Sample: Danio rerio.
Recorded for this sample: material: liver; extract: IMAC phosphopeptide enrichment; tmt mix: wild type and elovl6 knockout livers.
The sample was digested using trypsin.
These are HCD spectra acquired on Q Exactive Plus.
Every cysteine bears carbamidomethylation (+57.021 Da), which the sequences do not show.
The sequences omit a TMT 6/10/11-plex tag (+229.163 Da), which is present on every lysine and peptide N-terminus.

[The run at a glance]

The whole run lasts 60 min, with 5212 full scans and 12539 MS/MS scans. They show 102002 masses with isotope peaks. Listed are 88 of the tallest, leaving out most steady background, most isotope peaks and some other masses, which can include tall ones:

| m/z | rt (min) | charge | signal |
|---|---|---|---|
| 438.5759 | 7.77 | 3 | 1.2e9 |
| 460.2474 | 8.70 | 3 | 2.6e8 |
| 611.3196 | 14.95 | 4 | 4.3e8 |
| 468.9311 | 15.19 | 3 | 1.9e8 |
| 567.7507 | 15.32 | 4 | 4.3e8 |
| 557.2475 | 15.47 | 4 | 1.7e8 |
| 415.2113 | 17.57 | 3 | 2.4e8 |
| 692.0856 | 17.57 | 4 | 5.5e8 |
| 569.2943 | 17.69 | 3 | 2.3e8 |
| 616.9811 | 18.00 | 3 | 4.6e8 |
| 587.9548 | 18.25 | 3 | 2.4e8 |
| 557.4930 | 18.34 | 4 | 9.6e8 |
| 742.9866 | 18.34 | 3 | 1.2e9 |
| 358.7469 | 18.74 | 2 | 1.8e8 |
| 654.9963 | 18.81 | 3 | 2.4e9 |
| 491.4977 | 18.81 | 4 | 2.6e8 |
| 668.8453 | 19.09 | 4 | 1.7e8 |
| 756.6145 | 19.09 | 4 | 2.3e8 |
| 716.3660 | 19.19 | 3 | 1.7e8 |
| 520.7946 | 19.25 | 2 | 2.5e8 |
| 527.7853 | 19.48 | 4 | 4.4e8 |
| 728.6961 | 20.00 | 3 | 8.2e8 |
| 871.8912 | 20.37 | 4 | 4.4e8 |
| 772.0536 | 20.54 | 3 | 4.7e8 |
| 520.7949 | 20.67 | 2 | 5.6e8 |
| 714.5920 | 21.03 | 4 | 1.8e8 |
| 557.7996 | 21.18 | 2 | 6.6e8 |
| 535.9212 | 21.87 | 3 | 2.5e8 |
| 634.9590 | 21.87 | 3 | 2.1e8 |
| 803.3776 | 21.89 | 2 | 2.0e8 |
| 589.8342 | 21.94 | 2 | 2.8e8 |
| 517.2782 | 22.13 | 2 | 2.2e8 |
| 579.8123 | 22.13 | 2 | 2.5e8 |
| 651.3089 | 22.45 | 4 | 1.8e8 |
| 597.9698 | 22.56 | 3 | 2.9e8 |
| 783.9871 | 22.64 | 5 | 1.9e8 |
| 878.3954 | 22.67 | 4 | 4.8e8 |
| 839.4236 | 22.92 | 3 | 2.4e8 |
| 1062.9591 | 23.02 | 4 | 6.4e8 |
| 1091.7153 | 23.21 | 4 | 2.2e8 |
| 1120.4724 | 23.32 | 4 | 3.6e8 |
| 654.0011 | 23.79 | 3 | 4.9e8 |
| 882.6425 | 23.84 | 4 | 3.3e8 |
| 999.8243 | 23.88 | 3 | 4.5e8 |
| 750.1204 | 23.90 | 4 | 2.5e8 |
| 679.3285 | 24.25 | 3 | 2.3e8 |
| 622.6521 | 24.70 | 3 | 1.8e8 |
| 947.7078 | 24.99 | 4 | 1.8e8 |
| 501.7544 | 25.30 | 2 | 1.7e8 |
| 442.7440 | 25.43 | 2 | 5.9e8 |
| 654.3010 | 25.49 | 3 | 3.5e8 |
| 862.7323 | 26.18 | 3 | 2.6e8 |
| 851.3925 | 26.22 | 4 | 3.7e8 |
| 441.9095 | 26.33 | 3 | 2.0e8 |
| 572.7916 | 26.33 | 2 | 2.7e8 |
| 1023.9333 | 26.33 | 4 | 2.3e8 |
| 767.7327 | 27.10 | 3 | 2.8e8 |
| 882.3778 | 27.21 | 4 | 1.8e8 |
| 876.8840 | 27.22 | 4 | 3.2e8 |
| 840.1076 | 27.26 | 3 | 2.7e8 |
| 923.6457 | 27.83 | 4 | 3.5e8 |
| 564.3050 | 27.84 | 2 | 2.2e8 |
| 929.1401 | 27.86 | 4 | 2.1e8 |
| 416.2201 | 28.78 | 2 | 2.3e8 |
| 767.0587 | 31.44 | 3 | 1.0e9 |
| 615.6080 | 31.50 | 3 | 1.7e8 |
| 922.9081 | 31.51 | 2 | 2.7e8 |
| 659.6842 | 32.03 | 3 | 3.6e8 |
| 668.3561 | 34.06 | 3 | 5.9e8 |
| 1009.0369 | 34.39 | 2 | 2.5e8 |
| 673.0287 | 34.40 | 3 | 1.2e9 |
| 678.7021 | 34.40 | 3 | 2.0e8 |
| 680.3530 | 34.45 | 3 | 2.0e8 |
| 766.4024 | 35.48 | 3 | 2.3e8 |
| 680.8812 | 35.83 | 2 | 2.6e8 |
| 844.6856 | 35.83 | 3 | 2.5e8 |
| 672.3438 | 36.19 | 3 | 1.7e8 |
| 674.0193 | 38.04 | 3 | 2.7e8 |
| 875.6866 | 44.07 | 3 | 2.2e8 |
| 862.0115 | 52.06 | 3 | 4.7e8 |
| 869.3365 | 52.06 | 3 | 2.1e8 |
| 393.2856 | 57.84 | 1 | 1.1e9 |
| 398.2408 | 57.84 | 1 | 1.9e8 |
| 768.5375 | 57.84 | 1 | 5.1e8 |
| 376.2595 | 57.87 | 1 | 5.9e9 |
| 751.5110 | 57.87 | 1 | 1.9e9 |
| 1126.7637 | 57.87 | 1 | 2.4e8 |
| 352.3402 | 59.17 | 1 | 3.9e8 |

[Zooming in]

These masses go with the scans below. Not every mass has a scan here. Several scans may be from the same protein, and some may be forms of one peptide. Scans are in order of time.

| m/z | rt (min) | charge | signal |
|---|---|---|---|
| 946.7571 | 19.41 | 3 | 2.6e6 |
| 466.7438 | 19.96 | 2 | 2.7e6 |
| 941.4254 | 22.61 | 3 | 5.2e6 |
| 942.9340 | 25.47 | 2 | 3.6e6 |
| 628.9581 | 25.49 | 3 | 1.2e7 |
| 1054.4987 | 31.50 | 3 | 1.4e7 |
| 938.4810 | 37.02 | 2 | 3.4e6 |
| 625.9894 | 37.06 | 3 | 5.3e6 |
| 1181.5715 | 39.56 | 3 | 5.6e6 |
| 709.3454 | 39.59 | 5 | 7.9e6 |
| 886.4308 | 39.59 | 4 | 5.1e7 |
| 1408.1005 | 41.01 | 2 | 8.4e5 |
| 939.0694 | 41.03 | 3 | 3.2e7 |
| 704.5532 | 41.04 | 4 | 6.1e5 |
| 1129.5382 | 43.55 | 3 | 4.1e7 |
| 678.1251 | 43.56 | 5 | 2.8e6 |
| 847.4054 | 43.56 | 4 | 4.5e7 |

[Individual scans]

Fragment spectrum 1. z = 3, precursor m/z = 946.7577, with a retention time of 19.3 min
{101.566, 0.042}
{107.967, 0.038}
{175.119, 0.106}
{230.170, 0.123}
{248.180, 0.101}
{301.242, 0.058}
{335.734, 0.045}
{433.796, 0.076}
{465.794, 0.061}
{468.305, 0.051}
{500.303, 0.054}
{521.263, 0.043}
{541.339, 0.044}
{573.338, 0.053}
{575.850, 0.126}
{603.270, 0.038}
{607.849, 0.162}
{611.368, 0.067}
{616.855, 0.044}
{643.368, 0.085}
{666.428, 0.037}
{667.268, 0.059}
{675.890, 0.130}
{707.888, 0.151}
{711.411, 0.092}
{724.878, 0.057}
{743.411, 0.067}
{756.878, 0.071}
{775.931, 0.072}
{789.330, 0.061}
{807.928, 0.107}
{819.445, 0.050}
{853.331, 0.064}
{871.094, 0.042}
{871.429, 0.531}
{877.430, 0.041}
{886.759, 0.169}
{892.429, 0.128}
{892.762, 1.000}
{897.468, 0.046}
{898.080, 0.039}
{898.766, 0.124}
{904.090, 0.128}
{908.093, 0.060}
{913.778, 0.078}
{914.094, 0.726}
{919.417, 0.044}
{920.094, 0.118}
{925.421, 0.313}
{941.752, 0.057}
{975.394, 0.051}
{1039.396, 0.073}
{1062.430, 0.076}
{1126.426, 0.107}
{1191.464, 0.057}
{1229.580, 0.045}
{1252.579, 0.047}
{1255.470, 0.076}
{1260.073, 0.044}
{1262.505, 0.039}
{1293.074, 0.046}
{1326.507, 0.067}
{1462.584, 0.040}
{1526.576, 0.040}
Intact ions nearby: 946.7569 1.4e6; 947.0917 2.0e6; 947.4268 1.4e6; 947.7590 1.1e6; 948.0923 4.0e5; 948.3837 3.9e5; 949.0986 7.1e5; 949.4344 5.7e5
Ranked matches:
1. M[+15.9949]KPVS[+79.9663]QSAEAESGEGESEM[+15.9949]ER (50%)
2. M[+15.9949]KPVSQS[+79.9663]AEAESGEGESEM[+15.9949]ER (50%)
Too few site-determining ions to place the modification firmly.
Fragment assignments, taking the likeliest candidate:
914.094: prec-98^3+
925.421: prec-64^3+
607.849: b7-98^2+
707.888: b9-98^2+
230.170: intact tag
1126.426: y10
807.928: b11-98^2+
175.119: y1
643.368: b8-98^2+
1255.470: y11
1062.430: y10-64
1039.396: y9
756.878: b9^2+
743.411: b10-98^2+
1326.507: y12
853.331: y7
789.330: y7-64
465.794: b4^2+
667.268: y5
1191.464: y11-64
500.303: b5-98^2+
975.394: y9-64
1526.576: y14
1462.584: y14-64
1262.505: y12-64
603.270: y5-64

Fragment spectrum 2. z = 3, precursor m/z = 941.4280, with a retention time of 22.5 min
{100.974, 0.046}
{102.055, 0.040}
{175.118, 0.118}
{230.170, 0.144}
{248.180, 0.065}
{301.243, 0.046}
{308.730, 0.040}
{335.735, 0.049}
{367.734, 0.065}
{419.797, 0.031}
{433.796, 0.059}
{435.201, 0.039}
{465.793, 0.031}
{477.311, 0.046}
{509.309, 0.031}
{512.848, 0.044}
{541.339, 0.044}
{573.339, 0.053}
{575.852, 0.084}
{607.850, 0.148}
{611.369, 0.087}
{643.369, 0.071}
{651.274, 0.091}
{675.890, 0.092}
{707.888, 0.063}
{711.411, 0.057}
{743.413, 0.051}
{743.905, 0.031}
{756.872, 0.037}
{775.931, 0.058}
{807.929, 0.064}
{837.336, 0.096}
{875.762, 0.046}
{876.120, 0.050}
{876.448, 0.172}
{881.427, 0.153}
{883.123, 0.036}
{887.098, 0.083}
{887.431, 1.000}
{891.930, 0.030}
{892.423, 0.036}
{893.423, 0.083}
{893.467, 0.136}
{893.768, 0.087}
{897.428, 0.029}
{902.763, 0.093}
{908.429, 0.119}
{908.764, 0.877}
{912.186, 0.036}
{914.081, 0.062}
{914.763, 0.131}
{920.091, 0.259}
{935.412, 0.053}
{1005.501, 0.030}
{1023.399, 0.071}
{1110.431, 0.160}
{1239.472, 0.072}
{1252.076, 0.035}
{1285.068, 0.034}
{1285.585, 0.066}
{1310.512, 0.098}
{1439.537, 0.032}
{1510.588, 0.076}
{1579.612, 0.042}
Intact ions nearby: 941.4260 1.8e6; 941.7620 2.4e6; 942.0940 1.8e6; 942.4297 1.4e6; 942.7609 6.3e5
Ranked matches:
1. M[+15.9949]KPVSQS[+79.9663]AEAESGEGESEMER (99%)
Fragment assignments:
908.764: prec-98^3+
920.091: prec-64^3+
1110.431: y10
607.850: b7-98^2+
230.170: intact tag
175.118: y1
1310.512: y12
837.336: y7
651.274: y5
1510.588: y14
1239.472: y11
643.369: b8-98^2+
1023.399: y9
367.734: b2^2+
807.929: b11-98^2+
707.888: b9-98^2+
935.412: prec-18^3+
573.339: b6^2+
743.413: b10-98^2+
1579.612: y15-98
102.055: E immonium
435.201: y3
756.872: b9^2+
465.793: b4^2+
509.309: b5^2+

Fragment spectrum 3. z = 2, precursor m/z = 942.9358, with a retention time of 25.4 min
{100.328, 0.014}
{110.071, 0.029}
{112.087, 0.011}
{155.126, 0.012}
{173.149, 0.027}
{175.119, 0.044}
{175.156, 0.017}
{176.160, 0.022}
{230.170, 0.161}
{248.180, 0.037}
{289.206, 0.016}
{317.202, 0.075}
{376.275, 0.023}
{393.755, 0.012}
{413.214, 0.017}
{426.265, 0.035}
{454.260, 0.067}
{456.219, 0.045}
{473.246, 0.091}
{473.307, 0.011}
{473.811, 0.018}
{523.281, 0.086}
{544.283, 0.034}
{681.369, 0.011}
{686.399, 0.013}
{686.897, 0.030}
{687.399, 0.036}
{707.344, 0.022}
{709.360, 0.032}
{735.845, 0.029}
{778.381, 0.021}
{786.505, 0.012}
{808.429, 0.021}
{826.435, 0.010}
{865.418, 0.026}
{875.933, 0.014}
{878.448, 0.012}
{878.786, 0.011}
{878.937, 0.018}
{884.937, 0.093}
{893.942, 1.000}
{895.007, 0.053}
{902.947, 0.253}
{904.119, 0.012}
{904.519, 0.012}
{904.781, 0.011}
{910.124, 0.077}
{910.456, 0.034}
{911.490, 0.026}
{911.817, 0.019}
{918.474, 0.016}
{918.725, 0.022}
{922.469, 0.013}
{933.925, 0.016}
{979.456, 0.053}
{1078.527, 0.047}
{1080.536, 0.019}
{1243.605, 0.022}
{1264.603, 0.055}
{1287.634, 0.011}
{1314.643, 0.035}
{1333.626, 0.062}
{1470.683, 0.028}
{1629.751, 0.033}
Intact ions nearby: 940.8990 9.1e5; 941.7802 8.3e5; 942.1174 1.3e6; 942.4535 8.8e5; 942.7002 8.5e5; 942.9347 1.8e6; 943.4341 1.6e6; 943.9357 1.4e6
Ranked matches:
1. SHS[+79.9663]WVNSAYAPGGSR (99%)
Fragment assignments:
893.942: prec-98^2+
230.170: intact tag
473.246: y5
523.281: b3-98
317.202: b1
454.260: b2
1333.626: y13-98
1264.603: y12
979.456: y10
1078.527: y11
456.219: y5-17
175.119: y1
1314.643: b10-98
426.265: a2
544.283: y6
709.360: b4-98
735.845: y14-98^2+
110.071: H immonium
1470.683: y14-98
865.418: y9
1243.605: b9-98
707.344: y7
778.381: y8
808.429: b5-98
1080.536: b8-98
933.925: prec-18^2+
289.206: a1
922.469: b6-98
112.087: R-17 immonium

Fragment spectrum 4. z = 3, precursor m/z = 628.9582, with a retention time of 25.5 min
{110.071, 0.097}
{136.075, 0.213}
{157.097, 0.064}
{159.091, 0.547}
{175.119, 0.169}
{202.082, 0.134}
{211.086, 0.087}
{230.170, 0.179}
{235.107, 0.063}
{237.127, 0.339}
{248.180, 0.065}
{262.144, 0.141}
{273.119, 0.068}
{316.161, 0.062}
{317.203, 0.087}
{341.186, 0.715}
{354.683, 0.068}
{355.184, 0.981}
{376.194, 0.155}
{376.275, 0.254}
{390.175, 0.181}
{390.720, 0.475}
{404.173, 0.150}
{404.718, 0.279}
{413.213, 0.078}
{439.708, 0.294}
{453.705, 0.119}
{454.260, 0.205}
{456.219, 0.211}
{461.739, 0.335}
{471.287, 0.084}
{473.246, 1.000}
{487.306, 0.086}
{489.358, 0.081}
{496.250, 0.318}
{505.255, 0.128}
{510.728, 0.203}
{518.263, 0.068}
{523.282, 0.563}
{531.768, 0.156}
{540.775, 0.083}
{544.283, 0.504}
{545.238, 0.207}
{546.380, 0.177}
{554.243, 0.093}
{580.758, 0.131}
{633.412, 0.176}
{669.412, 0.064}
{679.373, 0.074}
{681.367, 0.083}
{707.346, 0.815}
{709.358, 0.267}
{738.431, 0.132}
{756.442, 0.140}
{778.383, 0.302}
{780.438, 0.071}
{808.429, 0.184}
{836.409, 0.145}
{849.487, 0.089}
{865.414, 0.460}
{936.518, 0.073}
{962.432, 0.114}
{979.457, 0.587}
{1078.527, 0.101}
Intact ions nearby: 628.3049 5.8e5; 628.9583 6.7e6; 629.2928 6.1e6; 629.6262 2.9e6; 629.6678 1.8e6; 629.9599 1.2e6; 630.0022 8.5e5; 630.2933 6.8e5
Same neutral mass as scan 3, at another charge and at about the same time. Shared peaks include that scan's y1, y5, y6, y7, y8, y9, y10 and y11.
Ranked matches:
1. SHS[+79.9663]WVNSAYAPGGSR (98%)
Fragment assignments:
473.246: y5
355.184: b4-98^2+
707.346: y7
979.457: y10
523.282: b3-98
159.091: W immonium
544.283: y6
865.414: y9
237.127: y5^2+
461.739: b6-98^2+
778.383: y8
404.718: b5-98^2+
709.358: b4-98
136.075: Y immonium
456.219: y5-17
545.238: b7-18^2+
454.260: b2
510.728: b6^2+
808.429: b5-98
230.170: intact tag
175.119: y1
376.194: y4
404.173: b4^2+
262.144: b3-98^2+
202.082: int NS
580.758: b8-18^2+
505.255: b7-98^2+
453.705: b5^2+
962.432: y10-17
1078.527: y11
110.071: H immonium
554.243: b7^2+
317.203: b1
540.775: b8-98^2+
273.119: int NSA
235.107: int AY

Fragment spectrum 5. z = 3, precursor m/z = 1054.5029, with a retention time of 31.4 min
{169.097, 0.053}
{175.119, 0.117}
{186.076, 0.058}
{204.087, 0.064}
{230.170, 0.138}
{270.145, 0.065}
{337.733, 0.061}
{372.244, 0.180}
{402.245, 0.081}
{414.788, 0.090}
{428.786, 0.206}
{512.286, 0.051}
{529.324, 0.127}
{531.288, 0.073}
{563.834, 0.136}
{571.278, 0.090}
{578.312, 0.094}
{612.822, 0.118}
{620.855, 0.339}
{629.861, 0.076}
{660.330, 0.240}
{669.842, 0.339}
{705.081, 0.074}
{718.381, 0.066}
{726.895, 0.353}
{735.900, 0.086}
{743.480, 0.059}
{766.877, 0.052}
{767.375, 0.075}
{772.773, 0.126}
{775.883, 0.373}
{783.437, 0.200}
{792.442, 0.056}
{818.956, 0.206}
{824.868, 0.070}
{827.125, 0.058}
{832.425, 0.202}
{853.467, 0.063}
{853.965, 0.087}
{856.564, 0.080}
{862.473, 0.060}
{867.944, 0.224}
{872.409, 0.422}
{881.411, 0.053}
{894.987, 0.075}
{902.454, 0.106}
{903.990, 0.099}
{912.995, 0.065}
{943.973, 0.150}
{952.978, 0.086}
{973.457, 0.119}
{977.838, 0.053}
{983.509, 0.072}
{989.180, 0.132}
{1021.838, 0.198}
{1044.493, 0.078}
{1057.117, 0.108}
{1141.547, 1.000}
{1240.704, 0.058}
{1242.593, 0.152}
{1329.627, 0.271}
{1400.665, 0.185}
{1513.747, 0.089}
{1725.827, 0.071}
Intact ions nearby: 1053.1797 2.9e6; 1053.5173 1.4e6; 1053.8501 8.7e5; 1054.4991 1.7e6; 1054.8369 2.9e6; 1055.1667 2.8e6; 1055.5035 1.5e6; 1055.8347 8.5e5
Ranked matches:
1. SKS[+79.9663]ISNS[+79.9663]NPDLASTPATPDEEVQR (50%)
2. S[+79.9663]KSISNS[+79.9663]NPDLASTPATPDEEVQR (30%)
3. SKS[+79.9663]IS[+79.9663]NSNPDLASTPATPDEEVQR (15%)
4. S[+79.9663]KSIS[+79.9663]NSNPDLASTPATPDEEVQR (10%)
Too few site-determining ions to place the modification firmly.
Fragment assignments, taking the likeliest candidate:
1141.547: y10
872.409: y7
775.883: b10-98^2+
669.842: b8-98^2+
1329.627: y12
660.330: y5
867.944: b12-98^2+
428.786: b4-98^2+
832.425: b11-98^2+
1021.838: prec-98^3+
1400.665: y13
372.244: b3-98^2+
1242.593: y11
230.170: intact tag
529.324: b6-98^2+
973.457: y8
612.822: b7-98^2+
175.119: y1
578.312: b6^2+
571.278: y10^2+
1513.747: y14
402.245: y3
856.564: b4-98
1044.493: y9
531.288: y4
1725.827: y16
824.868: b10^2+
270.145: int TPA
337.733: b2^2+
743.480: b3-98
881.411: b11^2+
169.097: int PA
512.286: b5-18^2+

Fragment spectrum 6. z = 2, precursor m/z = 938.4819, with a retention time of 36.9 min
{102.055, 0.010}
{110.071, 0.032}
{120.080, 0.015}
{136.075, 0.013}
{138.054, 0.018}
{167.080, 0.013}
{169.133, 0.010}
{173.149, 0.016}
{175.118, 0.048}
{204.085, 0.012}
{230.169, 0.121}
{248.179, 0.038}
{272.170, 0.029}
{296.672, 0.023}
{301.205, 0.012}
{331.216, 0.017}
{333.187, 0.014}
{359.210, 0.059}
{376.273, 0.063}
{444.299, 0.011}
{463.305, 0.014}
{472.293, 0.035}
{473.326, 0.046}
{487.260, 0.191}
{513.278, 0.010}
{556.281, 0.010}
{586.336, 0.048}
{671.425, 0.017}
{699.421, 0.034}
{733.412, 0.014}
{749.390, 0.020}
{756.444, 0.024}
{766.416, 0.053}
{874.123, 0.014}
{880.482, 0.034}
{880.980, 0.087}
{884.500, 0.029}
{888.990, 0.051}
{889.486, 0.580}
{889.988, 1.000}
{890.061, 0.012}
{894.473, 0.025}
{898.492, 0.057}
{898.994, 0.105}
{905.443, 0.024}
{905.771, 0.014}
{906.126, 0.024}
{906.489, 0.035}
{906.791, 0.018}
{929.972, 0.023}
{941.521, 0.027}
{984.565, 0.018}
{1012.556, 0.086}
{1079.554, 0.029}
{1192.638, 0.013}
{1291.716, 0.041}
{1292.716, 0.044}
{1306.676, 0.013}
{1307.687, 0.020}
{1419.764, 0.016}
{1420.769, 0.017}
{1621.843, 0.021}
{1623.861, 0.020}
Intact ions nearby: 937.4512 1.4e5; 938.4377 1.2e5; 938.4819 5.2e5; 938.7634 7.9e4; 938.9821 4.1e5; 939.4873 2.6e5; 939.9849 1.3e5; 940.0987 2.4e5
Ranked matches:
1. ELNLGQGAPIS[+79.9663]PGGTR (99%)
Fragment assignments:
889.988: prec-98^2+ isotope
889.486: prec-98^2+
487.260: y5
230.169: intact tag
1012.556: b8
359.210: b1
766.416: y8-98
586.336: b3
175.118: y1
1292.716: b11-98 isotope
1291.716: b11-98
472.293: b2
699.421: b4
884.500: b6
1079.554: y12-98
941.521: b7
894.473: y10-98
756.444: b5
1307.687: y14-98 isotope
984.565: a8
671.425: a4
331.216: a1
1420.769: y15-98 isotope
1419.764: y15-98
333.187: y3
1192.638: y13-98
1306.676: y14-98
444.299: a2
102.055: E immonium
556.281: y6-98

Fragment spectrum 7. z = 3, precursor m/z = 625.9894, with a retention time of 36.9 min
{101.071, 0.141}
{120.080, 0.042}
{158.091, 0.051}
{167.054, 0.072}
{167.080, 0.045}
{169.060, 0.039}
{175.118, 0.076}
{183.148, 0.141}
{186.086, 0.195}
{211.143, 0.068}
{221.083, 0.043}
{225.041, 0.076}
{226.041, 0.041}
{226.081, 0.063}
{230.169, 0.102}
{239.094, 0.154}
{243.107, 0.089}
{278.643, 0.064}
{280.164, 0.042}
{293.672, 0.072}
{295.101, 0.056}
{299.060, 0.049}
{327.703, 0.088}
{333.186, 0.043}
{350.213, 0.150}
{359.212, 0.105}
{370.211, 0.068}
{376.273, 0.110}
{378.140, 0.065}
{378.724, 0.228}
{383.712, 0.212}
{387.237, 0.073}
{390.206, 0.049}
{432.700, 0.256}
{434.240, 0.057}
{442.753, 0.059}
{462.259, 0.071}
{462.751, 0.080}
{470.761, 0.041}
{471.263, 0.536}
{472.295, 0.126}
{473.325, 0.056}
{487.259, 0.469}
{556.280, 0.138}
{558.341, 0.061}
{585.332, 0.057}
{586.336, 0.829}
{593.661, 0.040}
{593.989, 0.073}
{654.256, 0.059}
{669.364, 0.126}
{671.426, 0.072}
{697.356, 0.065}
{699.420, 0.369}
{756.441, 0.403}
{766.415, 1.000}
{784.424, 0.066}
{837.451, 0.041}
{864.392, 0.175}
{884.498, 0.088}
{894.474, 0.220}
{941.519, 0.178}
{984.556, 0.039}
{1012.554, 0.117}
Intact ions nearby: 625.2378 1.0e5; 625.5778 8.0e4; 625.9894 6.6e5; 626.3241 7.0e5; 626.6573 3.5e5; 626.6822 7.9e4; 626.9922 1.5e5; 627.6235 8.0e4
Same neutral mass as scan 6, at another charge and at about the same time. The peaks in common include that scan's b4, b5, b6, b7, b8, y1, y3 and y5.
Ranked matches:
1. ELNLGQGAPIS[+79.9663]PGGTR (99%)
Fragment assignments:
766.415: y8-98
586.336: b3
487.259: y5
756.441: b5
699.420: b4
432.700: y8^2+
894.474: y10-98
383.712: y8-98^2+
186.086: int GQ
941.519: b7
864.392: y8
101.071: Q immonium
183.148: int PI-28
556.280: y6-98
669.364: y7-98
472.295: b2
1012.554: b8
359.212: b1
230.169: intact tag
243.107: int GQG
884.498: b6
175.118: y1
671.426: a4
211.143: int PI
378.140: int PIS[+79.9663]
278.643: y6-98^2+
558.341: a3
654.256: y6
158.091: y1-17
390.206: y4
333.186: y3
837.451: y9-98
984.556: a8

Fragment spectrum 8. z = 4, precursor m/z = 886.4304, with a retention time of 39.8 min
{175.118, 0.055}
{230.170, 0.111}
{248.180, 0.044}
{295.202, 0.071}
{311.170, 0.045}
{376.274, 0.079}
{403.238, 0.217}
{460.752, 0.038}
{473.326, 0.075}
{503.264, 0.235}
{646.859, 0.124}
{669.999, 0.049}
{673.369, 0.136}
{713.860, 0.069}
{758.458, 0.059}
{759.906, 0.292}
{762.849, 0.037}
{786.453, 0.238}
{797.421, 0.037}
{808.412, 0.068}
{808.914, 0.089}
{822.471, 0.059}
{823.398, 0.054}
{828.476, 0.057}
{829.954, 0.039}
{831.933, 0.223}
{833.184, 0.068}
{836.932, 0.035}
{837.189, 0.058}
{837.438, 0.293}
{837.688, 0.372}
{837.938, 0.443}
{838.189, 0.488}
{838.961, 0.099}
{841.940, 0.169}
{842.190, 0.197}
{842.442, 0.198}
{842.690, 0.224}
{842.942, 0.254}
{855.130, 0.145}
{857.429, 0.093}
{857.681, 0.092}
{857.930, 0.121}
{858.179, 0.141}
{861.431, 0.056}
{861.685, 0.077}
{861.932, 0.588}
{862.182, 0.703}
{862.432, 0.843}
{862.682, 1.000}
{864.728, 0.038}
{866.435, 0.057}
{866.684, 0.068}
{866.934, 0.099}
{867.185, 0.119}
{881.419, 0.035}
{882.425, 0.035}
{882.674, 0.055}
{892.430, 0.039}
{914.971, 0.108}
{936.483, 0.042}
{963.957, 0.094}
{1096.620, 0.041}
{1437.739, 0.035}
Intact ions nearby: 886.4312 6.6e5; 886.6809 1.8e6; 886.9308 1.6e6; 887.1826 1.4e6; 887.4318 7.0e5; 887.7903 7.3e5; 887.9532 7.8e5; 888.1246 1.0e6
Ranked matches:
1. TGDLGIPVNPEDRS[+79.9663]PS[+79.9663]PEPIYNSEGKR (90%)
Fragment assignments:
862.682: prec-98^4+ 3rd isotope
862.432: prec-98^4+ 2nd isotope
862.182: prec-98^4+ isotope
861.932: prec-98^4+
759.906: y11^2+
842.942: y13-98^2+
786.453: b6
503.264: b3
831.933: b14-98^2+
403.238: y5^2+
673.369: b5
646.859: y9^2+
230.170: intact tag
963.957: b16-98^2+
295.202: y3^2+
758.458: a6
175.118: y1
311.170: int PVN
1096.620: b9
797.421: b13^2+
1437.739: b12

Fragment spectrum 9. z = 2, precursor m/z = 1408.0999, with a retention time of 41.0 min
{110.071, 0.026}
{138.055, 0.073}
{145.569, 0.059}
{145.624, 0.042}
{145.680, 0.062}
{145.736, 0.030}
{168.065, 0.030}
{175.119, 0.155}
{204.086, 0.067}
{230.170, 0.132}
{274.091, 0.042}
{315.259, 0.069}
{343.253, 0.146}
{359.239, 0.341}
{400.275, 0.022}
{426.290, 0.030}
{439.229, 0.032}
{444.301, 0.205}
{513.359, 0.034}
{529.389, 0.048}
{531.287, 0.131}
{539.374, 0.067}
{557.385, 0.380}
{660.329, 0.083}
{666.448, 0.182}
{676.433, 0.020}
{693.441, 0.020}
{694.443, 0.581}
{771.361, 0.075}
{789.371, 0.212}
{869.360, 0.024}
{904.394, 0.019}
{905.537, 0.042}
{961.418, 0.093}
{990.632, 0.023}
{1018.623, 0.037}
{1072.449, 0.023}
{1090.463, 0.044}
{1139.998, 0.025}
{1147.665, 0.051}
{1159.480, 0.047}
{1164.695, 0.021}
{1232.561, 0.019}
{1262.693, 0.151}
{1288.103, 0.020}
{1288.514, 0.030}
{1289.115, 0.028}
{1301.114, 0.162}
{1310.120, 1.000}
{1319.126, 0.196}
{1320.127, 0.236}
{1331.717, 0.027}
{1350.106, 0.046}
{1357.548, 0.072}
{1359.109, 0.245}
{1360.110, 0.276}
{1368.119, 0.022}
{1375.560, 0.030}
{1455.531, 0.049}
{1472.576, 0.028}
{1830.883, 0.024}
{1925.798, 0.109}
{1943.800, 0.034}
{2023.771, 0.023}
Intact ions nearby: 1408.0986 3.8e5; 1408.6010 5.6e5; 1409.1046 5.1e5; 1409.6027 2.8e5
Ranked matches:
1. ITLHPNLEDS[+79.9663]ES[+79.9663]EGDEEGDALR (99%)
Fragment assignments:
694.443: b4
557.385: b3
359.239: y3
1359.109: prec-98^2+
789.371: y7
444.301: b2
666.448: a4
175.119: y1
1262.693: b9
343.253: b1
230.170: intact tag
531.287: y5
961.418: y9
660.329: y6
771.361: y7-18
315.259: a1
539.374: b3-18
1147.665: b8
1455.531: y13-98
529.389: a3
1159.480: y11-98
1090.463: y10
905.537: b6
1018.623: b7
1288.514: y12-98
426.290: b2-18
1331.717: b10-98
110.071: H immonium
2023.771: y18-98
990.632: a7
1072.449: y10-18
676.433: b4-18
904.394: y8

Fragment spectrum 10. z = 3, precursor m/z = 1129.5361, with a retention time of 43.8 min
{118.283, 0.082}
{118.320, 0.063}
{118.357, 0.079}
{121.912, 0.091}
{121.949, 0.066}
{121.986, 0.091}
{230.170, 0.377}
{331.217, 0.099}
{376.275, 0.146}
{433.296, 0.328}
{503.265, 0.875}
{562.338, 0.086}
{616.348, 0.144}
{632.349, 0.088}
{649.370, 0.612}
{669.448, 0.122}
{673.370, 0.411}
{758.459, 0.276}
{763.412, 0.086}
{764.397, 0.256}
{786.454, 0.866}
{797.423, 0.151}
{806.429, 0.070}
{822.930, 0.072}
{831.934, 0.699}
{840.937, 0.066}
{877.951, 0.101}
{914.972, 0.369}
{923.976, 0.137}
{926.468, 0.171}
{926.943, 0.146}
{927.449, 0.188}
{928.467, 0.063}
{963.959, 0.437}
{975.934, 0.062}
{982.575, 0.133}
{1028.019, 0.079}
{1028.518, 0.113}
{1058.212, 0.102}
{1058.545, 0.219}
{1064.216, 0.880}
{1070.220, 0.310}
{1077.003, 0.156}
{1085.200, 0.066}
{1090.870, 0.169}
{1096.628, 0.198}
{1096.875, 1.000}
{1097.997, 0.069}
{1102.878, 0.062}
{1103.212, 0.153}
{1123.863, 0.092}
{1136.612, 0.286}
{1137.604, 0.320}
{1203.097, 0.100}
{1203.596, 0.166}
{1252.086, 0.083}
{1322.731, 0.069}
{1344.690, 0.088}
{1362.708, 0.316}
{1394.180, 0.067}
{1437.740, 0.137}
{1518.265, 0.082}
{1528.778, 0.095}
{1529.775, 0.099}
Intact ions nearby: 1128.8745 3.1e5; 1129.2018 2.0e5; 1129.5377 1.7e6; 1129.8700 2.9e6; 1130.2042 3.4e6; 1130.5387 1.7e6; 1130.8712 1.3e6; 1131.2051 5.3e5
Compared with scan 8, the neutral mass is about 156.11 Da lighter. Shared peaks include that scan's b3, b5, b6, b12 and b13^2+.
Ranked matches:
1. TGDLGIPVNPEDRS[+79.9663]PS[+79.9663]PEPIYNSEGK (99%)
Fragment assignments:
1096.875: prec-98^3+
503.265: b3
786.454: b6
831.934: b14-98^2+
649.370: y4
963.959: b16-98^2+
673.370: b5
230.170: intact tag
433.296: y2
1362.708: y10
1136.612: y8
758.459: a6
926.468: y6
1077.003: b18-98^2+
797.423: b13^2+
376.275: y1
616.348: b4
1437.740: b12
982.575: b8
1529.775: y12-98 isotope
331.217: b1
1528.778: y12-98
1123.863: prec-17^3+
1344.690: y10-18
632.349: y4-17
562.338: y3
763.412: y5
1252.086: y20-98^2+

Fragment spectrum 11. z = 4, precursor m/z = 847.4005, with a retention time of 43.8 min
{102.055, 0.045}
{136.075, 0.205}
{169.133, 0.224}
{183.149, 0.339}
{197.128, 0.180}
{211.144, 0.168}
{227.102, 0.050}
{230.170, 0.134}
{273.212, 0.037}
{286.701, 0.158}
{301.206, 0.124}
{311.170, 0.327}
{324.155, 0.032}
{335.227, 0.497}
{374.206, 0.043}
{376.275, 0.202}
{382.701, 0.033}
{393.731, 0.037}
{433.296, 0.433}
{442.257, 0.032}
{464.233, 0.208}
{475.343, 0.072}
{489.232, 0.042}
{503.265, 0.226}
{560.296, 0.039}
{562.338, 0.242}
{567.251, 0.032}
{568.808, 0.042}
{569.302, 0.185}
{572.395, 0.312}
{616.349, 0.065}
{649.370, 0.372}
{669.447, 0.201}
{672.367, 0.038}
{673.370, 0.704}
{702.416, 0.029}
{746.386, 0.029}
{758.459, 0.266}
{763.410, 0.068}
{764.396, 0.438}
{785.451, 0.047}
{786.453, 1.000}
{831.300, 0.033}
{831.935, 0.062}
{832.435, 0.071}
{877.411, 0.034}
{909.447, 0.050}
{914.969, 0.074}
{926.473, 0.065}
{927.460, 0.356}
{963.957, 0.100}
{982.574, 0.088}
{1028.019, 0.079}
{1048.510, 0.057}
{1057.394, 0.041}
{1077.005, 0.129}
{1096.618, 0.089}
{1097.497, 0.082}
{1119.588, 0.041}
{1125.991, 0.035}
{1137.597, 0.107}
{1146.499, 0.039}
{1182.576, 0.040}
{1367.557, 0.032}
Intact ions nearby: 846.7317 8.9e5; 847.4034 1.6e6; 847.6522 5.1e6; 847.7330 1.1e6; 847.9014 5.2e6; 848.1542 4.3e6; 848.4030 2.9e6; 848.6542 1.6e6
Same neutral mass as scan 10, at another charge and at about the same time. Recurring here: that scan's b6, b8, y1, y2, y3, y4, y5 and y6.
Ranked matches:
1. TGDLGIPVNPEDRS[+79.9663]PS[+79.9663]PEPIYNSEGK (90%)
Fragment assignments:
786.453: b6
673.370: b5
433.296: y2
649.370: y4
183.149: int IP-28
311.170: int PVN
758.459: a6
562.338: y3
503.265: b3
169.133: int PV-28
136.075: Y immonium
376.275: y1
197.128: int PV
211.144: int IP
230.170: intact tag
1077.005: b18-98^2+
963.957: b16-98^2+
1096.618: b9
982.574: b8
832.435: b14-98^2+ isotope
763.410: y5
616.349: b4
926.473: y6
831.935: b14-98^2+
909.447: y6-17
227.102: int PE
102.055: E immonium
374.206: int PIY
568.808: y8^2+
1119.588: y8-17
560.296: y8-17^2+
1125.991: b18^2+
324.155: int PEP
746.386: y5-17

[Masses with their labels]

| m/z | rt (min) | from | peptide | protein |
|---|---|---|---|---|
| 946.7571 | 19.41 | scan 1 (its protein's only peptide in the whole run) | M[+15.9949]KPVS[+79.9663]QSAEAESGEGESEM[+15.9949]ER (site uncertain) | vaspb (rests on one peptide) |
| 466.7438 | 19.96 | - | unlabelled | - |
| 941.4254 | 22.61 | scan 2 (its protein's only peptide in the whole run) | M[+15.9949]KPVSQS[+79.9663]AEAESGEGESEMER | vaspb (rests on one peptide) |
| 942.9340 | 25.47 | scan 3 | SHS[+79.9663]WVNSAYAPGGSR | dock6 |
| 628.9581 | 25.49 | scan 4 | SHS[+79.9663]WVNSAYAPGGSR | dock6 |
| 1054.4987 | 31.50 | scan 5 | SKS[+79.9663]ISNS[+79.9663]NPDLASTPATPDEEVQR (site uncertain) | dock6 |
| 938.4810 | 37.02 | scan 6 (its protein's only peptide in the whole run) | ELNLGQGAPIS[+79.9663]PGGTR | erf (rests on one peptide) |
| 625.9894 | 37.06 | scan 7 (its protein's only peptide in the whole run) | ELNLGQGAPIS[+79.9663]PGGTR | erf (rests on one peptide) |
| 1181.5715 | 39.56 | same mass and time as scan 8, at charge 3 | TGDLGIPVNPEDRS[+79.9663]PS[+79.9663]PEPIYNSEGKR | sf1 |
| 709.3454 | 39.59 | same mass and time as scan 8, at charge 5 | TGDLGIPVNPEDRS[+79.9663]PS[+79.9663]PEPIYNSEGKR | sf1 |
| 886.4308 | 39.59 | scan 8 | TGDLGIPVNPEDRS[+79.9663]PS[+79.9663]PEPIYNSEGKR | sf1 |
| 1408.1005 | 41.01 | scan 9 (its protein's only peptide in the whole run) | ITLHPNLEDS[+79.9663]ES[+79.9663]EGDEEGDALR | evi5b (rests on one peptide) |
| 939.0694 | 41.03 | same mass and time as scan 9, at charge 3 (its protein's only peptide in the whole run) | ITLHPNLEDS[+79.9663]ES[+79.9663]EGDEEGDALR | evi5b (rests on one peptide) |
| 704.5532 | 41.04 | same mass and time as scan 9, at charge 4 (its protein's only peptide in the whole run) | ITLHPNLEDS[+79.9663]ES[+79.9663]EGDEEGDALR | evi5b (rests on one peptide) |
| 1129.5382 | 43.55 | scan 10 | TGDLGIPVNPEDRS[+79.9663]PS[+79.9663]PEPIYNSEGK | sf1 |
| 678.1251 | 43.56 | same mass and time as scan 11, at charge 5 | TGDLGIPVNPEDRS[+79.9663]PS[+79.9663]PEPIYNSEGK | sf1 |
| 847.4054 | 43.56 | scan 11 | TGDLGIPVNPEDRS[+79.9663]PS[+79.9663]PEPIYNSEGK | sf1 |

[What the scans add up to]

- Scans 3, 4 and 5: 2 peptides of Dedicator of cytokinesis protein 7 isoform X1 (dock6, A0AB32TJM6). These scans cover residues 882-905 and 915-929 of its 2114 residues.
- Scans 8, 10 and 11: 2 peptides of Branchpoint-bridging protein (sf1, A0A0R4IBT0). These scans cover residues 139-165 of its 663 residues.